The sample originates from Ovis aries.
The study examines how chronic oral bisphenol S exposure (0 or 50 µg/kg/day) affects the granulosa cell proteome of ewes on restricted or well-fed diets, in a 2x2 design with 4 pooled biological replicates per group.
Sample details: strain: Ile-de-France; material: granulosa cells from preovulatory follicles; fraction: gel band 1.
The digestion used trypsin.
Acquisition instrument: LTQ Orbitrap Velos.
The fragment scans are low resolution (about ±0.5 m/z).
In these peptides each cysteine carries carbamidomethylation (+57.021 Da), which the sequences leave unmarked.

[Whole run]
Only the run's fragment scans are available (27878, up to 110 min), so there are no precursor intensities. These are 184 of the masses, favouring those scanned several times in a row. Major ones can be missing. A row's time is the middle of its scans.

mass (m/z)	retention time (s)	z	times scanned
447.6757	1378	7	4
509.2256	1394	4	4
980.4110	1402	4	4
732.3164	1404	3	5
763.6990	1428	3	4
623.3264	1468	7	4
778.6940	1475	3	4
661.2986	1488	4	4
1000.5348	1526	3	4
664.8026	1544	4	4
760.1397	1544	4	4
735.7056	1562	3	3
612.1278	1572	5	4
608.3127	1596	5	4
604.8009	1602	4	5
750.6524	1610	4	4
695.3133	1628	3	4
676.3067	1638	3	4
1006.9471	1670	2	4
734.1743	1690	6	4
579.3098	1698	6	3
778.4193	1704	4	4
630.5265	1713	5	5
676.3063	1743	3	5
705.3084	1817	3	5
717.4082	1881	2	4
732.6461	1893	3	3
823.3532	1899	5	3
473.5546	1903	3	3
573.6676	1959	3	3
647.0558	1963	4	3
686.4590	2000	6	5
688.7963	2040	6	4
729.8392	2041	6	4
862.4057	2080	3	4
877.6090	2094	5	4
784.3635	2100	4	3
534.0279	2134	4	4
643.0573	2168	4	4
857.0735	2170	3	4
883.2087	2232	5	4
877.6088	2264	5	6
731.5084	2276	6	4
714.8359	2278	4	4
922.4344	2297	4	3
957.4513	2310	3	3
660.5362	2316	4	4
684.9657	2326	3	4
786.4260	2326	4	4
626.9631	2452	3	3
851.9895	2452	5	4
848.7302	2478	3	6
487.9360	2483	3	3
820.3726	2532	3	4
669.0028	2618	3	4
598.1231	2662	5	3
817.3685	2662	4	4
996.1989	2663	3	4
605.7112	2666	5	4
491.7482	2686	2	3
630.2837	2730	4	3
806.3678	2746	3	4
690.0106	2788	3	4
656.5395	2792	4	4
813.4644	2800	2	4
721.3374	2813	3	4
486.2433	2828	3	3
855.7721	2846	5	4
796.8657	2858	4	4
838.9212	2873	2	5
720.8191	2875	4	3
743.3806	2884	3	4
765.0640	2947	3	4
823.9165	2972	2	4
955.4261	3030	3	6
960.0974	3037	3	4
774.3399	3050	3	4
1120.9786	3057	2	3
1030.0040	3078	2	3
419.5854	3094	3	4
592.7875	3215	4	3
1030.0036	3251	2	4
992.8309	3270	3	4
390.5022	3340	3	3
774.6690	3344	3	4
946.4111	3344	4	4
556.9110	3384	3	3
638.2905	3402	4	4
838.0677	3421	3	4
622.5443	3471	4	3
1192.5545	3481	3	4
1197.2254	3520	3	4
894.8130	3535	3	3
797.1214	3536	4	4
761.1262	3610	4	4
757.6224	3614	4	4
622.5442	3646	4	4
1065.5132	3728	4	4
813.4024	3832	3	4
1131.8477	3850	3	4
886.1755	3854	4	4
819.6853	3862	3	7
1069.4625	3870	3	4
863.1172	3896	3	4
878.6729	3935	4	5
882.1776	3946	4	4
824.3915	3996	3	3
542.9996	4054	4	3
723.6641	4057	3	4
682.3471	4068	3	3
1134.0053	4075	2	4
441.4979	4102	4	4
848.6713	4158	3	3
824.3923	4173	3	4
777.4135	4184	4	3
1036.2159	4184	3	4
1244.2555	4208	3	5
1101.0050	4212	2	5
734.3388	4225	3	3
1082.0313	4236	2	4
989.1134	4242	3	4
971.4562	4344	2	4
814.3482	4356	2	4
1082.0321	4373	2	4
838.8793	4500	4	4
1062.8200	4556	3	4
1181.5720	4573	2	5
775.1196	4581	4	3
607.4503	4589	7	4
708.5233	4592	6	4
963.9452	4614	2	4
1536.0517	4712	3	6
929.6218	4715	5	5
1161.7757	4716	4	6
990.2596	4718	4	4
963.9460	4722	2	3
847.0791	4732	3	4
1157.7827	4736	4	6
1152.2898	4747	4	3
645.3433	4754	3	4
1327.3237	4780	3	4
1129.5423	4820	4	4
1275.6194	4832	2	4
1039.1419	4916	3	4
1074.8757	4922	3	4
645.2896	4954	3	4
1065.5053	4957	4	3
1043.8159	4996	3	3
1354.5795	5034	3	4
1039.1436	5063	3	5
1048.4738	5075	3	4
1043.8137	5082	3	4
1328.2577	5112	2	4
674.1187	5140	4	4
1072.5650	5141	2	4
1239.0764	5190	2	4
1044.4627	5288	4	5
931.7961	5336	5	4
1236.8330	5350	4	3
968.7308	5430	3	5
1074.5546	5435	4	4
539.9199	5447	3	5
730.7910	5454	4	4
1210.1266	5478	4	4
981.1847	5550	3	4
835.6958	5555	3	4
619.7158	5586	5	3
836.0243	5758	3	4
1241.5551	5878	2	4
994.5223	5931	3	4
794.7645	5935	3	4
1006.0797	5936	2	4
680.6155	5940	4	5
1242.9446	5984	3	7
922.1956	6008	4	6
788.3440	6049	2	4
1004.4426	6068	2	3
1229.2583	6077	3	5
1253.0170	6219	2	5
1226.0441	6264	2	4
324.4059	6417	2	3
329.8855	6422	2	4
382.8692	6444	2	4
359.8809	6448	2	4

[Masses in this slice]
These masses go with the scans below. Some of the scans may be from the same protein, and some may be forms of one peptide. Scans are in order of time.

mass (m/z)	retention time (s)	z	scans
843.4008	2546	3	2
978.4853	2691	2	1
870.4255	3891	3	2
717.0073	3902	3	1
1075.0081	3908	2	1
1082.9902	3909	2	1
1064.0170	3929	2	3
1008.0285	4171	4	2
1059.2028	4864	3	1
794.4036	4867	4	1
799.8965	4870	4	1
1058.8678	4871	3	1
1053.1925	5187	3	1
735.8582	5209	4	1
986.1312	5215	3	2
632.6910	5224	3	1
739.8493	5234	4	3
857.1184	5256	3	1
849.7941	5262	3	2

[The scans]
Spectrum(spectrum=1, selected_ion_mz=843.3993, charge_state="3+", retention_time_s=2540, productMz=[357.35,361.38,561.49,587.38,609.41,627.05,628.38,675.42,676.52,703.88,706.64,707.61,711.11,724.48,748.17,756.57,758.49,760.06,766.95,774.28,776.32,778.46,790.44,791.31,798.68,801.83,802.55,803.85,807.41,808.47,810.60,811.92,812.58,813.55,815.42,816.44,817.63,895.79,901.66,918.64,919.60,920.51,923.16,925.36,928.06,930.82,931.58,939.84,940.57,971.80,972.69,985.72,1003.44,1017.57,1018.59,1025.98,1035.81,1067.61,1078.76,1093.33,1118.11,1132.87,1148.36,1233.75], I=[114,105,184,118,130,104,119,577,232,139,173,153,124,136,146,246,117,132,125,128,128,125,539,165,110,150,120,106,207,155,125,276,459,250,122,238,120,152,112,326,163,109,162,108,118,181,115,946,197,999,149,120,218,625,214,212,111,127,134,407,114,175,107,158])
Assignments: y_3 +SVR at 361.38; y_5 +SI at 561.49; y_6 +N at 675.42; y_7 +D at 790.44; y_9 +VQ at 1017.57; y_14++ at 815.42; y_16++ +SQ at 923.16; y_17++ +P at 971.80; y_18++ +K at 1035.81; y_19++ +D at 1093.33; b_5 at 587.38; b_13++ at 756.57; y_11++ or b_11-H2O++ at 628.38; y_8 or b_16-H2O++ at 918.64; y_6 iso1 at 676.52; y_7 iso1 at 791.31; y_9 iso1 at 1018.59
Assignment: TEIDKPSQM[+15.9949]QVTDVQDNSISVR with a sodium ion in place of a proton (+21.982 Da); the site is not settled (0.90)

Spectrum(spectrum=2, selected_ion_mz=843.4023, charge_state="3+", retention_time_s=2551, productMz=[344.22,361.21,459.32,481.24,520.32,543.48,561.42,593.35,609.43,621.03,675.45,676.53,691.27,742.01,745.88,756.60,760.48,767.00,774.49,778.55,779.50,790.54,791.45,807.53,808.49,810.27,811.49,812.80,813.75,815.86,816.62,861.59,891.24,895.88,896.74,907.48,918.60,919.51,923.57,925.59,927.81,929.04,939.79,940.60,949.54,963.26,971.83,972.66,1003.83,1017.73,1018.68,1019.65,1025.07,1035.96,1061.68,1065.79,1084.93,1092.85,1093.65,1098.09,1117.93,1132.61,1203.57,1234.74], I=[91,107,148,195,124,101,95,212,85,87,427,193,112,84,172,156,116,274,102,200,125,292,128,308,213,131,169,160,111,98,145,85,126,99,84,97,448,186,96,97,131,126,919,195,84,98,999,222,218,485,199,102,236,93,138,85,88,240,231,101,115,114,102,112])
Same precursor as scan 1 and at about the same time. Recurring here: scan 1's y_3, y_5, y_6, y_7, y_9, y_14++, y_17++ and y_18++.
Assignments: y_3 +SVR at 361.21; y_5 +SI at 561.42; y_6 +N at 675.45; y_7 +D at 790.54; y_8 +Q at 918.60; y_9 +V at 1017.73; y_13++ at 742.01; y_14++ +M[+15.9949] at 815.86; y_17++ +PSQ at 971.83; y_18++ +K at 1035.96; b_3 +TEI at 344.22; b_4 +D at 459.32; b_13++ at 756.60; b_16++ +VQD at 927.81; y_5-H2O at 543.48; y_6 iso1 at 676.53; y_7 iso1 at 791.45; y_8 iso1 at 919.51; y_9 iso1 at 1018.68
Assignment: TEIDKPSQM[+15.9949]QVTDVQDNSISVR with a sodium ion in place of a proton (+21.982 Da); the site is not settled (0.85)

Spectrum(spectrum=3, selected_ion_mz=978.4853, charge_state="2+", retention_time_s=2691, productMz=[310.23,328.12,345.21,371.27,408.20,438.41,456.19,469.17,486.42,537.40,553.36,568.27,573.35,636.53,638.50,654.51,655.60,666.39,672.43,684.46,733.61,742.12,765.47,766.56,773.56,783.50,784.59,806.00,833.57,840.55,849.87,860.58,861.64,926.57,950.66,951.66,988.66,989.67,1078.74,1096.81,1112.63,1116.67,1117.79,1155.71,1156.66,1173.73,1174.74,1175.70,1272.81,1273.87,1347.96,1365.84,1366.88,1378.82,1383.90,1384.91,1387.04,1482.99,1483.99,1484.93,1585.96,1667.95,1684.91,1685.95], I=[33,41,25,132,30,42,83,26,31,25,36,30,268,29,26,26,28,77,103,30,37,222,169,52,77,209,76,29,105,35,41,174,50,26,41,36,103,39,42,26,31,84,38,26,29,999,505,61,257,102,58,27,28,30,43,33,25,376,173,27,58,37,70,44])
Assignments: y_3 +VPR at 371.27; y_4 +D at 486.42; y_5 +S at 573.35; y_6 +V at 672.43; y_7 +T at 773.56; y_8 +S at 860.58; y_9 +Q at 988.66; y_10 +Q at 1116.67; y_11 +G at 1173.73; y_12 +V at 1272.81; y_14 +PL at 1482.99; y_14++ at 742.12; y_15++ +Q at 806.00; b_6 at 684.46; b_7 +V at 783.50; b_8 +G at 840.55; b_13 at 1383.90; b_15 +SD at 1585.96; b_16 +V at 1684.91; y_6-H2O at 654.51; y_11-NH3 at 1156.66; b_4-H2O at 456.19; b_5-H2O at 553.36; b_6-H2O at 666.39; b_7-H2O at 765.47; b_9-H2O at 950.66; b_10-H2O at 1078.74; b_13-H2O at 1365.84; b_13-NH3 at 1366.88; b_16-NH3 at 1667.95; b_7 iso1 at 784.59; y_8 iso1 at 861.64; y_9 iso1 at 989.67; y_10 iso1 at 1117.79; y_11 iso1 at 1174.74; y_12 iso1 at 1273.87; b_13 iso1 at 1384.91; y_14 iso1 at 1483.99; b_16 iso1 at 1685.95
Assignment: EESQPLVGQQSTVSDVPR (0.99)

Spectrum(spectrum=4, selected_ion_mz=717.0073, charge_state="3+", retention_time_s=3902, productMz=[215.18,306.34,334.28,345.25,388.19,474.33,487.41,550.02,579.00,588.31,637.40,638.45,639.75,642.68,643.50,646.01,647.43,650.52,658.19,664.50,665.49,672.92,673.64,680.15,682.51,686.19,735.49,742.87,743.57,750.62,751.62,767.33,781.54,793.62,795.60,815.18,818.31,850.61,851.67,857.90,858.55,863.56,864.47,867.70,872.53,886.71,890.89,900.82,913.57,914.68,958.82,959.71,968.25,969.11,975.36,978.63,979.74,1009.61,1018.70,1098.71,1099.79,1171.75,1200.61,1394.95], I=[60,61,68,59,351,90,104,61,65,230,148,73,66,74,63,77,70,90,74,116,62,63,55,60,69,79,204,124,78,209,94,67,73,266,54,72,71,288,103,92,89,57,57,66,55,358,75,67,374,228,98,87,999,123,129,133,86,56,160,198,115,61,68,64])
Assignments: -
Assignment: none found

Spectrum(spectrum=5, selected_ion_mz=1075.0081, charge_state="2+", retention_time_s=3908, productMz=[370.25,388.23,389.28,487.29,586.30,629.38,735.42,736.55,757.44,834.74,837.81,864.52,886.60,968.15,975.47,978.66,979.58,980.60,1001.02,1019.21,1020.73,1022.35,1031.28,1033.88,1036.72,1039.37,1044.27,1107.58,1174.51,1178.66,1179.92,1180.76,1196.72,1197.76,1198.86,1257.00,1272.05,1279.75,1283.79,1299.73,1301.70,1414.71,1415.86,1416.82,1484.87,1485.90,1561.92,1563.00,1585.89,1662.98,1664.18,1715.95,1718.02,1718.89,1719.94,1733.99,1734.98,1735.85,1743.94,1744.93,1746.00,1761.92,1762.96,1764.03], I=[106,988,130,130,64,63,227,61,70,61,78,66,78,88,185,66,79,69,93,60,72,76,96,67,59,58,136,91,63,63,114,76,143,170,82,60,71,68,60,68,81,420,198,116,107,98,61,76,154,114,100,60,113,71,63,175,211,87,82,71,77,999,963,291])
Assignments: -
Assignment: no reliable match

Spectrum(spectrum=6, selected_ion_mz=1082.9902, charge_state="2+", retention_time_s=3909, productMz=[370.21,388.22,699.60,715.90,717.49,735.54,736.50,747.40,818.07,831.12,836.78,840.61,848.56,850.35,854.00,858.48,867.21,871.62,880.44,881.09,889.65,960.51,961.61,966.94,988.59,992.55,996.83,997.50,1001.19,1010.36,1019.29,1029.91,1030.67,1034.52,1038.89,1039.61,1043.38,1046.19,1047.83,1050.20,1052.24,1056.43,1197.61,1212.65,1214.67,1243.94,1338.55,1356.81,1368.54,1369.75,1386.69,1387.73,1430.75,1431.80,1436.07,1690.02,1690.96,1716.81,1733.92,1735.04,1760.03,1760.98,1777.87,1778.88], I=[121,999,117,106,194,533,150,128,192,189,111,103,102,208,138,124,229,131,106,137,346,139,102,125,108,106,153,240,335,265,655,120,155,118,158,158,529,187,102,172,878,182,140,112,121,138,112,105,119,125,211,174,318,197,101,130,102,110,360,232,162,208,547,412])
Assignments: y_4 at 388.22; y_7 +FTV at 735.54; y_11 at 1212.65; y_13 +SS at 1386.69; b_14 at 1430.75; b_17 +FTV at 1777.87; y_4-H2O at 370.21; y_7-H2O at 717.49; b_9-H2O at 848.56; y_7 iso1 at 736.50; y_13 iso1 at 1387.73; b_14 iso1 at 1431.80; b_17 iso1 at 1778.88
Assignment: ITYGETGGSSPVQDFTVPGSK with a calcium ion in place of two protons (+37.947 Da); the site is not settled (0.40)

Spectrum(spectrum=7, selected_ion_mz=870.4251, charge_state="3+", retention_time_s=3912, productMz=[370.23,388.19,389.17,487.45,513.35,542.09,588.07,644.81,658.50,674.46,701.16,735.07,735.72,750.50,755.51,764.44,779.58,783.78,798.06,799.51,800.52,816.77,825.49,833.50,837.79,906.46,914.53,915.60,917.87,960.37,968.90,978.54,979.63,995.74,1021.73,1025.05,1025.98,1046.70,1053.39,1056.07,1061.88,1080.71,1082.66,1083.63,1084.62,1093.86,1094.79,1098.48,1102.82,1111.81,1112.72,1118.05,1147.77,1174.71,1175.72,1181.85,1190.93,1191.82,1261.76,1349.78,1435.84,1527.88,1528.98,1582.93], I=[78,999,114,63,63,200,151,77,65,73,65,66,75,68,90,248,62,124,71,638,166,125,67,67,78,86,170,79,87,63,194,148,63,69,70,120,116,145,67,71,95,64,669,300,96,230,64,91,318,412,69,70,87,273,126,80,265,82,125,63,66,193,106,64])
Assignments: y_4 at 388.19; y_5 +V at 487.45; y_9 at 978.54; y_11 +PV at 1174.71; y_11++ at 588.07; b_8 at 1046.70; b_9 +T at 1147.77; b_13 at 1435.84; b_15++ +PV at 816.77; b_19++ at 1061.88; b_20++ +V at 1111.81; y_4-H2O at 370.23; y_8-NH3 at 833.50; b_20-H2O++ at 1102.82; y_12 or b_11 at 1261.76; y_4 iso1 at 389.17; y_9 iso1 at 979.63; y_11 iso1 at 1175.72
Assignment: YYRITYGETGGSSPVQDFTVPGSK (0.90)

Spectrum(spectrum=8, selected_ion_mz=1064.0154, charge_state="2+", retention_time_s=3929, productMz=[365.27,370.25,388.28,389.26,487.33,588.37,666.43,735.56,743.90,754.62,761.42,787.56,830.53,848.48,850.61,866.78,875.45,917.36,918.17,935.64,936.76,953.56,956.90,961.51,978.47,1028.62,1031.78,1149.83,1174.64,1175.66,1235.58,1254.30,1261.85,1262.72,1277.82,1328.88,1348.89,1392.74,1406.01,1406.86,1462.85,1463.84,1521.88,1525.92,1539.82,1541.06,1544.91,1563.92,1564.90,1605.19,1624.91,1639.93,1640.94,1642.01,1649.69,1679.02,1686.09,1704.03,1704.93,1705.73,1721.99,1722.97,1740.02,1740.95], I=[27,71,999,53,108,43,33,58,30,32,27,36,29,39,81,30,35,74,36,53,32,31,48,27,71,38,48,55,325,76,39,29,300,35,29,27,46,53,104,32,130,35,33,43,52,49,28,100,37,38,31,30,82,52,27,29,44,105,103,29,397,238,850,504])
Relative to scan 7, the neutral mass is about 482.24 Da lighter. Shared peaks include scan 7's y_4, y_5, y_9 and y_11. Shifted by that mass: that scan's b_13 to 953.56 (b_10 here).
Assignments: y_4 at 388.28; y_5 +V at 487.33; y_6 +T at 588.37; y_7 +F at 735.56; y_8 +D at 850.61; y_9 +Q at 978.47; y_11 +PV at 1174.64; y_12 +S at 1261.85; y_13 +S at 1348.89; y_14 +G at 1406.01; y_15 +G at 1462.85; y_16 +T at 1563.92; b_10 at 953.56; b_12 +PV at 1149.83; b_13 +Q at 1277.82; b_14 +D at 1392.74; b_15 +F at 1539.82; b_16 +T at 1640.94; b_17 +V at 1740.02; y_4-H2O at 370.25; y_9-NH3 at 961.51; b_8-H2O at 761.42; b_9-H2O at 848.48; b_10-H2O at 935.64; b_15-H2O at 1521.88; b_17-H2O at 1721.99; y_4 iso1 at 389.26; b_10-H2O iso1 at 936.76; y_11 iso1 at 1175.66; y_12 iso1 at 1262.72; y_14 iso1 at 1406.86; y_15 iso1 at 1463.84; y_16 iso1 at 1564.90; b_16 iso1 at 1642.01; b_17 iso1 at 1740.95
Assignment: ITYGETGGSSPVQDFTVPGSK (0.99)

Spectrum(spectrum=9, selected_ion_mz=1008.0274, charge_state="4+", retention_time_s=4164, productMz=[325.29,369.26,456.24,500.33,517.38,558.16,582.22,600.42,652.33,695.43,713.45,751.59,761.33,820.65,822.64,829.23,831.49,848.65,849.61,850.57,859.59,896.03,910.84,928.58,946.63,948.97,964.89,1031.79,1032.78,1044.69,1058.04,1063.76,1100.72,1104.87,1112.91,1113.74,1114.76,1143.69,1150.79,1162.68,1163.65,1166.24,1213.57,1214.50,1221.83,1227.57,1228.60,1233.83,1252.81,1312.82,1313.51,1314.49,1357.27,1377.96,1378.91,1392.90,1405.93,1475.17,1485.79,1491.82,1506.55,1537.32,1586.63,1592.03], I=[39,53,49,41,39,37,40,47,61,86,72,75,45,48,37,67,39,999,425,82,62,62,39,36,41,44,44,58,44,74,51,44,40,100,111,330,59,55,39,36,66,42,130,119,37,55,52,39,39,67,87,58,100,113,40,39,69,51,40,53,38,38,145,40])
Assignments: y_6 at 751.59; y_7 +P at 848.65; y_9 +SK at 1063.76; y_10 +S at 1150.79; y_11 +A at 1221.83; y_13 +SP at 1405.93; y_18++ at 946.63; y_20++ +AV at 1031.79; y_22++ +VY at 1162.68; y_23++ +T at 1213.57; b_9 at 859.59; b_12 +PGV at 1112.91; b_15 +DYT at 1491.82; b_26++ at 1312.82; y_21-NH3++ at 1104.87; y_26-H2O++ at 1392.90; b_7-H2O at 600.42; b_8-H2O at 713.45; y_7 iso1 at 849.61
Assignment: STATISGLKPGVDYTITVYAVTGRGDSPASSKPVSINYR (0.98)

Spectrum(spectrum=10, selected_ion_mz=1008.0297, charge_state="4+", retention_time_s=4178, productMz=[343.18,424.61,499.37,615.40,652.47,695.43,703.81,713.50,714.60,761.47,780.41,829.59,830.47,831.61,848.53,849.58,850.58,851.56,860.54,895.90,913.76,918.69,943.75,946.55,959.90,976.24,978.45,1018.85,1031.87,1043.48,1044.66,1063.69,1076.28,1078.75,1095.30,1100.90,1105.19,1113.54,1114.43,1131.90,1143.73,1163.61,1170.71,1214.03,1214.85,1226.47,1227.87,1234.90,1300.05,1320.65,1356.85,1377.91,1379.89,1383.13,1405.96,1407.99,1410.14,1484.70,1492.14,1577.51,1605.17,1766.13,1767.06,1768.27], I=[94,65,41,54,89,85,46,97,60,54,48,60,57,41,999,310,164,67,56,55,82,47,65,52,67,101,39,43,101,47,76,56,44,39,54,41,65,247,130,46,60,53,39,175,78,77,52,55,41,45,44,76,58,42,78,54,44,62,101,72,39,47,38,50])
Same precursor as scan 9 and at about the same time. The peaks in common include scan 9's b_15, y_7, y_9, y_13, y_18++ and y_20++.
Assignments: y_5 at 652.47; y_7 +PV at 848.53; y_9 +SK at 1063.69; y_13 at 1405.96; y_18++ at 946.55; y_20++ +AV at 1031.87; y_21++ +Y at 1113.54; b_13 at 1227.87; b_15 +YT at 1492.14; b_4-H2O at 343.18; b_8-H2O at 713.50; y_7 iso1 at 849.58
Assignment: STATISGLKPGVDYTITVYAVTGRGDSPASSKPVSINYR (0.90)

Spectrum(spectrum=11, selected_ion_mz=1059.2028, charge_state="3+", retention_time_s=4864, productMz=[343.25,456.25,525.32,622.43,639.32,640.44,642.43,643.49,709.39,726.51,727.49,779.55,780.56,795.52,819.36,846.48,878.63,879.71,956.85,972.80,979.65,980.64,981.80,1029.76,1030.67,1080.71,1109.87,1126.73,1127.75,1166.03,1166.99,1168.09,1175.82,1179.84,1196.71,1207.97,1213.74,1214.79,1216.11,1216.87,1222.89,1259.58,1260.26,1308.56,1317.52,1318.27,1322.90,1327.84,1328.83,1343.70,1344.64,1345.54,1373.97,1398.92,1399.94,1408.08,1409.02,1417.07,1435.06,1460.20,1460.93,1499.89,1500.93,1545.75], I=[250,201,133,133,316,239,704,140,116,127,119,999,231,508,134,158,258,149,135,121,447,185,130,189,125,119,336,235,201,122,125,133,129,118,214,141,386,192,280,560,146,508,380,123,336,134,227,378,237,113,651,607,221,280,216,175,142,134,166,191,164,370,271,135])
Assignments: y_3 +APR at 343.25; y_5 +WI at 642.43; y_6 +H at 779.55; y_7 +V at 878.63; y_8 +T at 979.65; y_9 +F at 1126.73; y_11 +NS at 1327.84; y_12 +A at 1398.92; y_13 +T at 1499.89; y_22++ at 1216.11; y_23++ +S at 1259.58; y_24++ +D at 1317.52; y_25++ +L at 1373.97; y_27++ +TA at 1460.20; b_26++ at 1417.07; b_5-NH3 at 525.32; b_7-H2O at 726.51; b_11-H2O at 1080.71; b_13-NH3 at 1343.70; b_19-H2O++ or y_17-H2O++ at 972.80; b_12-NH3 or y_10-NH3 at 1196.71; y_10 or b_12 at 1213.74; y_5 iso1 at 643.49; y_6 iso1 at 780.56; y_7 iso1 at 879.71; y_8 iso1 at 980.64; y_9 iso1 at 1127.75; y_11 iso1 at 1328.83; y_12 iso1 at 1399.94
Assignment: QKTALDSPSGIDFSDITANSFTVHWIAPR at M+1 (0.90) / QKTALDSPSGIDFSDITAN[+0.9840]SFTVHWIAPR (0.10)

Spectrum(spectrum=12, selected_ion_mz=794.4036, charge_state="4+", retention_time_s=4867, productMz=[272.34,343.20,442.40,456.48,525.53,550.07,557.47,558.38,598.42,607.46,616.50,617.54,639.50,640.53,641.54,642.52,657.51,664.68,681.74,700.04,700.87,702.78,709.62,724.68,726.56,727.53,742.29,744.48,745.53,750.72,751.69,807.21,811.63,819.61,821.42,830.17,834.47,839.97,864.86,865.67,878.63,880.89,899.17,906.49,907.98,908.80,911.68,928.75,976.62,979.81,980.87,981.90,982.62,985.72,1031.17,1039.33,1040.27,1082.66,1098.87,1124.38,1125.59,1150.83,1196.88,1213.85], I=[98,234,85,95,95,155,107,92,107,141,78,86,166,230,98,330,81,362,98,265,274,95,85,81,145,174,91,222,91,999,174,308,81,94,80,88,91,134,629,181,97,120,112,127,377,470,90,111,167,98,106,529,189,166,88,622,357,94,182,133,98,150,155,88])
Assignments: y_2 +PR at 272.34; y_3 +A at 343.20; y_4 +I at 456.48; y_5 +W at 642.52; y_7 +VH at 878.63; y_8 +T at 979.81; y_11++ +NSF at 664.68; y_12++ +A at 700.04; y_13++ +T at 750.72; y_14++ +I at 807.21; y_15++ +D at 864.86; y_16++ +S at 907.98; y_18++ +DF at 1039.33; y_20++ +GI at 1124.38; b_6 at 657.51; b_7 +S at 744.48; b_9 +PS at 928.75; b_10 +G at 985.72; b_11++ +I at 550.07; b_14++ +DFS at 724.68; b_6-H2O at 639.50; b_6-NH3 at 640.53; b_7-H2O at 726.56; b_7-NH3 at 727.53; b_12++ or y_10++ at 607.46; y_17++ or b_19++ at 981.90; b_21++ or b_11 at 1098.87; y_10 or b_12 at 1213.85; b_6-NH3 iso1 at 641.54; b_7 iso1 at 745.53
Assignment: QKTALDSPSGIDFSDITANSFTVHWIAPR (0.99)

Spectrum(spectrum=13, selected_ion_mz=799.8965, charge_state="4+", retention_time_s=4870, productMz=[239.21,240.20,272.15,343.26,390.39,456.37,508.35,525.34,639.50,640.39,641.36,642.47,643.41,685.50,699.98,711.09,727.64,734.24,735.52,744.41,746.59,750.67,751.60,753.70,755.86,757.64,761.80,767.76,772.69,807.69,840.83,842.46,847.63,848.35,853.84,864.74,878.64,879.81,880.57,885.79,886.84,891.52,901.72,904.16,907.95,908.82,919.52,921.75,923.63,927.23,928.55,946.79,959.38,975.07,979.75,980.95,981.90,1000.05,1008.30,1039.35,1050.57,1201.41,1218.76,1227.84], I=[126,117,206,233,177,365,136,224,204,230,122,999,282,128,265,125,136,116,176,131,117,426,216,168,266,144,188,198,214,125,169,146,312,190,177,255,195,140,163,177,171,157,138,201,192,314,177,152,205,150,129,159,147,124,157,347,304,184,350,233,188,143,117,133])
Compared with scan 12, this peptide measures about 21.97 Da heavier. Shared peaks include that scan's y_4, y_5, y_7, y_8, y_12++, y_13++, y_15++ and y_16++. Shifted by that mass, divided by the ion's charge: that scan's b_14++ to 735.52.
Assignments: y_2 +PR at 272.15; y_3 +A at 343.26; y_4 +I at 456.37; y_5 +W at 642.47; y_6++ +H at 390.39; y_7 +V at 878.64; y_8 +T at 979.75; y_12++ at 699.98; y_13++ +T at 750.67; y_15++ +DI at 864.74; y_16++ +S at 907.95; y_23+++ at 847.63; y_27+++ at 980.95; b_7 at 744.41; b_9 +PS at 928.55; b_14++ at 735.52; b_28+++ at 1008.30; b_2-H2O at 239.21; b_5-NH3 at 525.34; b_6-NH3 at 640.39; b_6-NH3 iso1 at 641.36; y_5 iso1 at 643.41; y_7 iso1 at 879.81
Assignment: QKTALDSPSGIDFSDITANSFTVHWIAPR + a sodium ion in place of a proton (+21.982 Da) (site open) (0.90)

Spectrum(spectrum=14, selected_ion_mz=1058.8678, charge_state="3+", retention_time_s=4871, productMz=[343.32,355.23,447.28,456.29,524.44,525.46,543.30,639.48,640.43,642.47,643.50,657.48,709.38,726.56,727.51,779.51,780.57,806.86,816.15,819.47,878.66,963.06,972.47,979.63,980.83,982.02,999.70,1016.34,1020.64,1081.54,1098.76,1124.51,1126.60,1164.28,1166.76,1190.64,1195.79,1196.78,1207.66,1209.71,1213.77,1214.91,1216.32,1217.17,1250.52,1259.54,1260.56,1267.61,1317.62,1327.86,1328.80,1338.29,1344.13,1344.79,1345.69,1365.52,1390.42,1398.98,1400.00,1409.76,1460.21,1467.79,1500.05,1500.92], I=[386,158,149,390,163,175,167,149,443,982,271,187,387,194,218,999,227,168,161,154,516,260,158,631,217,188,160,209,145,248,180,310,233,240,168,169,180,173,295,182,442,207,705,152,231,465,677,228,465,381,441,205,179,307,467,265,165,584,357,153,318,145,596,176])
The same neutral mass as scan 12, in a different charge state and at about the same time. Shared peaks include scan 12's b_6, y_3, y_4, y_5, y_7, y_8 and y_20++.
Assignments: y_3 +APR at 343.32; y_4 +I at 456.29; y_5 +W at 642.47; y_6 +H at 779.51; y_7 +V at 878.66; y_8 +T at 979.63; y_9 +F at 1126.60; y_10 +S at 1213.77; y_11 +N at 1327.86; y_12 +A at 1398.98; y_13 +T at 1500.05; y_20++ at 1124.51; y_22++ +PS at 1216.32; y_23++ +S at 1259.54; y_24++ +D at 1317.62; y_27++ +TAL at 1460.21; b_6 at 657.48; b_24++ at 1267.61; b_5-H2O at 524.44; b_5-NH3 at 525.46; b_6-H2O at 639.48; b_6-NH3 at 640.43; b_7-H2O at 726.56; b_7-NH3 at 727.51; b_20-H2O++ or y_28+++ at 1016.34; b_11 or b_21++ at 1098.76; y_10-H2O or b_12-H2O at 1195.79; y_5 iso1 at 643.50; y_6 iso1 at 780.57; y_10 iso1 at 1214.91; y_12 iso1 at 1400.00
Assignment: QKTALDSPSGIDFSDITANSFTVHWIAPR (0.99)

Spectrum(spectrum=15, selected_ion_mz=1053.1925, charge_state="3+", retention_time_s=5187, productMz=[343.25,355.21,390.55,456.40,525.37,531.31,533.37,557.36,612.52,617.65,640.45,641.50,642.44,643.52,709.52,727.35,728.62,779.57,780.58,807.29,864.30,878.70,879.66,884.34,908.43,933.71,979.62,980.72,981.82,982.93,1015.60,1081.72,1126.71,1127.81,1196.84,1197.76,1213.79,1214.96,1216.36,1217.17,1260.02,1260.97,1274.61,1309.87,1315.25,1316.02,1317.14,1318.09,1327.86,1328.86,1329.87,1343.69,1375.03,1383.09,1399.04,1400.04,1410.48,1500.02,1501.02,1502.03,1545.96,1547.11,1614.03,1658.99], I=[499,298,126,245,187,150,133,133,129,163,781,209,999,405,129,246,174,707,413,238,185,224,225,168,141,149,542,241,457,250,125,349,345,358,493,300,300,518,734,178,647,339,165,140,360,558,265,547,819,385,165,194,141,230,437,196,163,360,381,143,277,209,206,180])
Compared with scan 14, this peptide measures about 17.03 Da lighter. Shared peaks include that scan's y_8, y_9, y_10, y_11, y_12, y_13, y_22++ and y_23++. Shifted by that mass: scan 14's b_6 to 640.45.
Assignments: y_3 +APR at 343.25; y_4 +I at 456.40; y_5 +W at 642.44; y_6 +H at 779.57; y_6++ at 390.55; y_7 +V at 878.70; y_8 +T at 979.62; y_9 +F at 1126.71; y_10 +S at 1213.79; y_11 +N at 1327.86; y_12 +A at 1399.04; y_13 +T at 1500.02; y_14++ +I at 807.29; y_16++ +SD at 908.43; y_17++ +F at 981.82; y_22++ at 1216.36; y_23++ +S at 1260.02; b_5 at 525.37; b_6 +D at 640.45; b_7 +S at 727.35; b_11 at 1081.72; b_13 +DF at 1343.69; b_15 +SD at 1545.96; b_16 +I at 1658.99; y_11-H2O at 1309.87; b_7-H2O at 709.52; b_6 iso1 at 641.50; y_5 iso1 at 643.52; y_6 iso1 at 780.58; y_8 iso1 at 980.72; y_11 iso1 at 1328.86; y_12 iso1 at 1400.04; y_13 iso1 at 1501.02; b_15 iso1 at 1547.11
Assignment: [-17.0265]-QKTALDSPSGIDFSDITANSFTVHWIAPR (0.99)

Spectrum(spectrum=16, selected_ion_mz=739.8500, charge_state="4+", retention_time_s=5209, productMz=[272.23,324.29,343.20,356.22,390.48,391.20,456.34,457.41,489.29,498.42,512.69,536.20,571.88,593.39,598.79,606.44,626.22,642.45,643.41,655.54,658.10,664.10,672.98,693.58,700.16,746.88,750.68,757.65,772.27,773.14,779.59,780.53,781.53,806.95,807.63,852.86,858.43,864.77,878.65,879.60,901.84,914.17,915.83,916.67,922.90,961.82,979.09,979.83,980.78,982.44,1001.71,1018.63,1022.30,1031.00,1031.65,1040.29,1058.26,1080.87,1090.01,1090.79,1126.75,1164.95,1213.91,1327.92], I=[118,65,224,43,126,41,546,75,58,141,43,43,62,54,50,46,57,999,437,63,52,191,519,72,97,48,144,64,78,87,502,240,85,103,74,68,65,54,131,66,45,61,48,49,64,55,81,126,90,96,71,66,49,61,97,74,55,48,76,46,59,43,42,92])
Compared with scan 14, the neutral mass is about 218.21 Da lighter. Recurring here: scan 14's y_3, y_4, y_5, y_6, y_7, y_8, y_9 and y_10.
Assignments: y_2 +PR at 272.23; y_3 +A at 343.20; y_4 +I at 456.34; y_5 +W at 642.45; y_6 +H at 779.59; y_6++ at 390.48; y_7 +V at 878.65; y_8 +T at 979.83; y_9 +F at 1126.75; y_10 +S at 1213.91; y_13++ +TAN at 750.68; y_15++ +DI at 864.77; y_18++ +D[+37.9469]FS at 1058.26; b_10++ at 498.42; b_13++ +FSD at 672.98; b_13-H2O++ at 664.10; y_11 or y_24-NH3++ at 1327.92; y_4 iso1 at 457.41; y_5 iso1 at 643.41; y_6 iso1 at 780.53; y_7 iso1 at 879.60; y_8 iso1 at 980.78
Assignment: TALDSPSGIDFSDITANSFTVHWIAPR with a calcium ion in place of two protons (+37.947 Da); the site is not settled (0.90)

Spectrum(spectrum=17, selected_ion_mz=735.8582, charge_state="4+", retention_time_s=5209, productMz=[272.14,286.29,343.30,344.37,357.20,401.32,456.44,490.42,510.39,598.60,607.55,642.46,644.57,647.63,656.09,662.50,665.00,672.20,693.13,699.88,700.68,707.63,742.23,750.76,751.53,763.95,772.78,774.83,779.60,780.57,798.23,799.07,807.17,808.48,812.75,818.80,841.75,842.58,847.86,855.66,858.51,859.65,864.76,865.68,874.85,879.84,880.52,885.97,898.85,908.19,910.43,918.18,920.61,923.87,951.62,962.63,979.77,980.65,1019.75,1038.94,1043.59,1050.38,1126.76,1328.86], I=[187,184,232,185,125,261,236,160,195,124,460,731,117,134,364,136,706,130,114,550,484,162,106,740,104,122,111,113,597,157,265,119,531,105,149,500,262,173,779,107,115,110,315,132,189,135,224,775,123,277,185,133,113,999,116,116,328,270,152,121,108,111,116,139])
Relative to scan 13, this peptide measures about 256.15 Da lighter. Recurring here: scan 13's y_3, y_4, y_5, y_8, y_13++ and y_23+++.
Assignments: y_3 +APR at 343.30; y_4 +I at 456.44; y_5 +W at 642.46; y_6 +H at 779.60; y_8 +TV at 979.77; y_9 +F at 1126.76; y_13++ at 750.76; y_14++ +I at 807.17; y_18++ at 1050.38; y_22+++ at 818.80; y_23+++ +S at 847.86; y_24+++ +D at 885.97; y_25+++ +L at 923.87; b_3 +TAL at 286.29; b_4 +D at 401.32; b_13++ at 665.00; y_8-NH3 at 962.63; b_13-H2O++ at 656.09; y_8++ or b_10++ at 490.42; y_10++ or b_12++ at 607.55; b_17-H2O++ or y_15-H2O++ at 855.66; y_15++ or b_17++ at 864.76; b_18++ or y_16++ at 908.19; y_6 iso1 at 780.57
Assignment: TALDSPSGIDFSDITANSFTVHWIAPR plus a sodium ion in place of a proton (+21.982 Da), site not determined (0.90)

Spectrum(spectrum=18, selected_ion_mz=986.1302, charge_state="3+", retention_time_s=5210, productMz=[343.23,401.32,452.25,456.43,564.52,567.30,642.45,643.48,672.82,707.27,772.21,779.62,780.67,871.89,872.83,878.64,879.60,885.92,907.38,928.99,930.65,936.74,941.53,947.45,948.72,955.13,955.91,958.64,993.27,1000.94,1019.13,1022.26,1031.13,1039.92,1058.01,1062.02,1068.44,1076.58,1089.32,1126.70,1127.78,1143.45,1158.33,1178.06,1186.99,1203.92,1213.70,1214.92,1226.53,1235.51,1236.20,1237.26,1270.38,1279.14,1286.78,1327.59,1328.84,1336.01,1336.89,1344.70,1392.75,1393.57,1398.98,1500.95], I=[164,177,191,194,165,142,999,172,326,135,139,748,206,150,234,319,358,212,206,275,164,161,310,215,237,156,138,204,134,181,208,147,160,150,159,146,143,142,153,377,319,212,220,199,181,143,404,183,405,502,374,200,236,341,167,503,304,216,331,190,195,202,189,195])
Same neutral mass as scan 16, in a different charge state and at about the same time. A modification may sit on another residue here, which would move the fragments between the two sites. Shared peaks include scan 16's y_3, y_4, y_5, y_6, y_7, y_9, y_10 and y_18++.
Assignments: y_3 +APR at 343.23; y_4 +I at 456.43; y_5 +W at 642.45; y_6 +H at 779.62; y_7 +V at 878.64; y_9 +FT at 1126.70; y_10 +S at 1213.70; y_17++ at 1000.94; y_18++ +D at 1058.01; y_20++ +GI at 1143.45; y_21++ +S at 1186.99; y_22++ +P at 1235.51; y_25++ +LDS at 1392.75; y_25+++ at 928.99; b_4 at 401.32; b_13 at 1344.70; b_13++ at 672.82; b_20++ at 1039.92; b_22++ +VH at 1158.33; b_6-H2O at 567.30; b_20-H2O++ at 1031.13; a_11 at 1076.58; y_5 iso1 at 643.48; y_6 iso1 at 780.67; y_9 iso1 at 1127.78
Assignment: TALDSPSGIDFSDITANSFTVHWIAPR + a calcium ion in place of two protons (+37.947 Da) (site open) (0.90)

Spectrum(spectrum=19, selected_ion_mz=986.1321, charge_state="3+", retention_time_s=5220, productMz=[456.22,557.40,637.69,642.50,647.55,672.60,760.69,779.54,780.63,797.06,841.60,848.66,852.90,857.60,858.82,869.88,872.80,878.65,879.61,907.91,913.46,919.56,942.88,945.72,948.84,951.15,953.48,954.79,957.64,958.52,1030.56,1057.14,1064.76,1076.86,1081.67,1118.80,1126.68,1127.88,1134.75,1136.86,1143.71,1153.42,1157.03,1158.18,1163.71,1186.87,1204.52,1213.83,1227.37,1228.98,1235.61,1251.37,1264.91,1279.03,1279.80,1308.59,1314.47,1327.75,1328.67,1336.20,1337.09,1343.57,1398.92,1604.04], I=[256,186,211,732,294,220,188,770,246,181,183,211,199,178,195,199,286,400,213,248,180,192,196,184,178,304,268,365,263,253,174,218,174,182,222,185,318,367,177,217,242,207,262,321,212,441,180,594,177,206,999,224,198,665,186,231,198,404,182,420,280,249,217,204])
The same neutral mass as scan 16, in a different charge state and at about the same time. The peaks in common include that scan's y_5, y_6, y_7, y_9 and y_10.
Assignments: y_5 at 642.50; y_6 +H at 779.54; y_7 +V at 878.65; y_9 +FT at 1126.68; y_10 +S at 1213.83; y_11 +N at 1327.75; y_12 +A at 1398.92; y_21++ at 1186.87; y_23++ +SP at 1279.03; y_23+++ at 852.90; y_24++ +D at 1336.20; b_17++ at 872.80; b_22++ at 1158.18; b_23++ +W at 1251.37; a_6 at 557.40; y_6 iso1 at 780.63; y_7 iso1 at 879.61; y_11 iso1 at 1328.67
Assignment: TALDSPSGIDFSDITANSFTVHWIAPR, carrying a calcium ion in place of two protons (+37.947 Da) at an undetermined site (0.90)

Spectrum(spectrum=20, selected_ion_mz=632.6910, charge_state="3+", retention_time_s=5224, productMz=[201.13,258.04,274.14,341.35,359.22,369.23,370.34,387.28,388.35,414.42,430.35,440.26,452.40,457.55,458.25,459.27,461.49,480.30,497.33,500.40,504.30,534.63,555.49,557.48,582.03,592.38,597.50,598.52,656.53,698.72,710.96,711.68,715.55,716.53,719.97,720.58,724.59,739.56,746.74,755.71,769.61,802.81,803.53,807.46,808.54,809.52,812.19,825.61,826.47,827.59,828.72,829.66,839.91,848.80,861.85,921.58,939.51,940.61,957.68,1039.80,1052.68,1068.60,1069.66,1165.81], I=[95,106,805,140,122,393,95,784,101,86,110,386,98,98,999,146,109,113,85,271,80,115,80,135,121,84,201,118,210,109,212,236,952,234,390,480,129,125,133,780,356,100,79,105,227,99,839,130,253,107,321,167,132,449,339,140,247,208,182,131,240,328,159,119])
Assignments: y_2 +VR at 274.14; y_4 +LL at 500.40; y_6 +TN at 715.55; y_7 +L at 828.72; y_8 +E at 957.68; y_13++ at 719.97; y_15++ +WA at 848.80; b_2 +VT at 201.13; b_4 +WA at 458.25; b_5 +P at 555.49; b_7 +PS at 739.56; b_8 +S at 826.47; b_9 +I at 939.51; b_10 +E at 1068.60; b_15++ at 812.19; b_16++ +V at 861.85; y_9-H2O at 1052.68; b_4-H2O at 440.26; b_9-H2O at 921.58; b_9-H2O++ at 461.49; a_3 at 359.22; b_3-H2O or y_3-H2O at 369.23; y_3 or b_3 at 387.28; y_14++ or b_14++ at 755.71; b_4 iso1 at 459.27; y_6 iso1 at 716.53; b_8 iso1 at 827.59; y_7 iso1 at 829.66; b_10 iso1 at 1069.66
Assignment: VTWAPPSSIELTNLLVR (0.99)

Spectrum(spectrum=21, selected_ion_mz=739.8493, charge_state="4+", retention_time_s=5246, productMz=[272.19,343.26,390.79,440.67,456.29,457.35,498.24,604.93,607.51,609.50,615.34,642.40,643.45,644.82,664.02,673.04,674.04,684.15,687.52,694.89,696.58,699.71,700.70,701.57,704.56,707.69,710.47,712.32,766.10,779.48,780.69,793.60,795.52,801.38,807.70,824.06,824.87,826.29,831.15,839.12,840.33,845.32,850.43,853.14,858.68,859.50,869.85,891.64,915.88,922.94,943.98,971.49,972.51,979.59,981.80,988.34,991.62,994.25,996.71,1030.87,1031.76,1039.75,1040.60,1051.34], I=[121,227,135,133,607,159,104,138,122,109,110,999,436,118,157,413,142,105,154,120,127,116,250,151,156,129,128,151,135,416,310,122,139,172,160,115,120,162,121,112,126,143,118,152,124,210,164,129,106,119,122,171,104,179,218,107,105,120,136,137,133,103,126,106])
Assignments: y_2 +PR at 272.19; y_3 +A at 343.26; y_4 +I at 456.29; y_5 +W at 642.40; y_6 +H at 779.48; y_8 +TV at 979.59; y_10++ +SF at 607.51; y_17++ at 981.80; b_13++ at 673.04; b_18++ at 915.88; a_5 or b_10++ at 498.24; y_4 iso1 at 457.35; y_5 iso1 at 643.45
Assignment: TALDSPSGIDFSDITANSFTVHWIAPR plus a calcium ion in place of two protons (+37.947 Da), site not determined (0.40)

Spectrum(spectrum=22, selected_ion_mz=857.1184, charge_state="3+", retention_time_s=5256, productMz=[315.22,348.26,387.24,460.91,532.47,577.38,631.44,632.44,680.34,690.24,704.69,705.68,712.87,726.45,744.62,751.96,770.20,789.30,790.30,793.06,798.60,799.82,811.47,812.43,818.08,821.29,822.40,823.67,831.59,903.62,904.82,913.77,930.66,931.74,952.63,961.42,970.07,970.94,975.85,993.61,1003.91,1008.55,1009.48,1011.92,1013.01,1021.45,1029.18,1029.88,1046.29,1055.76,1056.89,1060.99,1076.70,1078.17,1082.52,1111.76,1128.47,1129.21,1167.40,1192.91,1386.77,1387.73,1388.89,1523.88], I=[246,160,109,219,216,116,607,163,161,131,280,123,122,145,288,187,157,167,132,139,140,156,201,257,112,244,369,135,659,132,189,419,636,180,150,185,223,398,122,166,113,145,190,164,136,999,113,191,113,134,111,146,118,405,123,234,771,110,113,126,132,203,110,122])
Assignments: y_3 +NSK at 348.26; y_5 +AL at 532.47; y_6 +V at 631.44; y_8 +SI at 831.59; y_9 +V at 930.66; y_10 +V at 1029.88; y_11 +Y at 1192.91; y_18++ at 970.94; y_19++ +T at 1021.45; y_21++ +TL at 1128.47; b_3 +NSI at 315.22; b_18++ at 970.07; b_21++ +VAL at 1111.76; b_15-H2O++ at 811.47; b_20-H2O++ at 1046.29; b_7-H2O or y_7-H2O at 726.45; y_7 or b_7 at 744.62; b_17-H2O++ or y_17-H2O++ at 904.82; y_17++ or b_17++ at 913.77; y_6 iso1 at 632.44; y_9 iso1 at 931.74
Assignment: NSITLTNLNPGTEYVVSIVALNSK plus a sodium ion in place of a proton (+21.982 Da), site not determined (0.90)

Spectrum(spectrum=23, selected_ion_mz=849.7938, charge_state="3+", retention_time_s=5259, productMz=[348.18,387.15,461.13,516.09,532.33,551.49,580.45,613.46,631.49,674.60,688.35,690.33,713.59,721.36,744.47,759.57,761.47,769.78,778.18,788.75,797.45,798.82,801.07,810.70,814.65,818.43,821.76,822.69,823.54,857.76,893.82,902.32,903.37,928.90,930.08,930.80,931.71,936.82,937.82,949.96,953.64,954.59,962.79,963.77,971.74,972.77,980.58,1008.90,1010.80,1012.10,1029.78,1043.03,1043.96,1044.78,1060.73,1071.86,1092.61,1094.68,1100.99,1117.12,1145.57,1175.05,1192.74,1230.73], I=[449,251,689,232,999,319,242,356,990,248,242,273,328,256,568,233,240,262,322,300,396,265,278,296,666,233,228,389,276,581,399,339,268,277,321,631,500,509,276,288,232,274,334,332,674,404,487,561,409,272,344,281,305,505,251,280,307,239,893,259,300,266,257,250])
Compared with scan 22, the neutral mass is about 21.97 Da lighter. The peaks in common include that scan's y_3, y_5, y_6, y_9, y_10 and y_11. Moved by the same mass, divided by the ion's charge: that scan's b_21++ to 1100.99, y_21++ to 1117.12.
Assignments: y_3 +NSK at 348.18; y_4 +L at 461.13; y_5 +A at 532.33; y_6 +V at 631.49; y_9 +VSI at 930.80; y_10 +V at 1029.78; y_11 +Y at 1192.74; y_21++ at 1117.12; b_8 at 857.76; b_9 +N at 971.74; b_19++ at 1008.90; b_20++ +A at 1043.96; b_21++ +L at 1100.99; b_9-H2O at 953.64; b_9-NH3 at 954.59; y_7 or b_7 at 744.47; b_9 iso1 at 972.77
Assignment: NSITLTNLNPGTEYVVSIVALNSK (0.90)

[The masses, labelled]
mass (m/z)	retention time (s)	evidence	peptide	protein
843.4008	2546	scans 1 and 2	TEIDKPSQM[+15.9949]QVTDVQDNSISVR, carrying a sodium ion in place of a proton (+21.982 Da) at an undetermined site	Fibronectin (A0A6P3E1Q0)
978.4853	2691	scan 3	EESQPLVGQQSTVSDVPR	Fibronectin (A0A6P3E1Q0)
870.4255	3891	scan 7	YYRITYGETGGSSPVQDFTVPGSK	Fibronectin (A0A6P3E1Q0)
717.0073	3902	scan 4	unknown	-
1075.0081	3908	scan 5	unknown	-
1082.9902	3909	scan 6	ITYGETGGSSPVQDFTVPGSK + a calcium ion in place of two protons (+37.947 Da) (site open) (only a guess)	Fibronectin (A0A6P3E1Q0), if the peptide is right
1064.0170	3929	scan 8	ITYGETGGSSPVQDFTVPGSK	Fibronectin (A0A6P3E1Q0)
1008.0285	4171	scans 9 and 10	STATISGLKPGVDYTITVYAVTGRGDSPASSKPVSINYR	Fibronectin (A0A6P3E1Q0)
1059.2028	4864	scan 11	QKTALDSPSGIDFSDITANSFTVHWIAPR at M+1	Fibronectin (A0A6P3E1Q0)
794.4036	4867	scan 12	QKTALDSPSGIDFSDITANSFTVHWIAPR	Fibronectin (A0A6P3E1Q0)
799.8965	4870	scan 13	QKTALDSPSGIDFSDITANSFTVHWIAPR, carrying a sodium ion in place of a proton (+21.982 Da) at an undetermined site	Fibronectin (A0A6P3E1Q0)
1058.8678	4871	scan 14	QKTALDSPSGIDFSDITANSFTVHWIAPR	Fibronectin (A0A6P3E1Q0)
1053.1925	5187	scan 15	[-17.0265]-QKTALDSPSGIDFSDITANSFTVHWIAPR	Fibronectin (A0A6P3E1Q0)
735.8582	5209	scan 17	TALDSPSGIDFSDITANSFTVHWIAPR with a sodium ion in place of a proton (+21.982 Da) (unlocalised)	Fibronectin (A0A6P3E1Q0)
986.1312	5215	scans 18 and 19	TALDSPSGIDFSDITANSFTVHWIAPR plus a calcium ion in place of two protons (+37.947 Da), site not determined	Fibronectin (A0A6P3E1Q0)
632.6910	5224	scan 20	VTWAPPSSIELTNLLVR	Fibronectin (A0A6P3E1Q0)
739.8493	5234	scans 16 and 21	TALDSPSGIDFSDITANSFTVHWIAPR with a calcium ion in place of two protons (+37.947 Da) (unlocalised)	Fibronectin (A0A6P3E1Q0)
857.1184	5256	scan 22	NSITLTNLNPGTEYVVSIVALNSK + a sodium ion in place of a proton (+21.982 Da) (site open)	Fibronectin (A0A6P3E1Q0)
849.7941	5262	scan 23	NSITLTNLNPGTEYVVSIVALNSK	Fibronectin (A0A6P3E1Q0)

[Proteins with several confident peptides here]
- Scans 1, 2, 3, 7, 8, 9, 10, 11, 12, 13, 14, 15, 16, 17, 18, 19, 20, 22 and 23: 9 peptides of Fibronectin (JEQ12_009821, A0A6P3E1Q0). These scans cover residues 1286-1302, 1355-1383, 1412-1453 and 1478-1562 of its 2297 residues. Scans 6 and 21 may belong here too.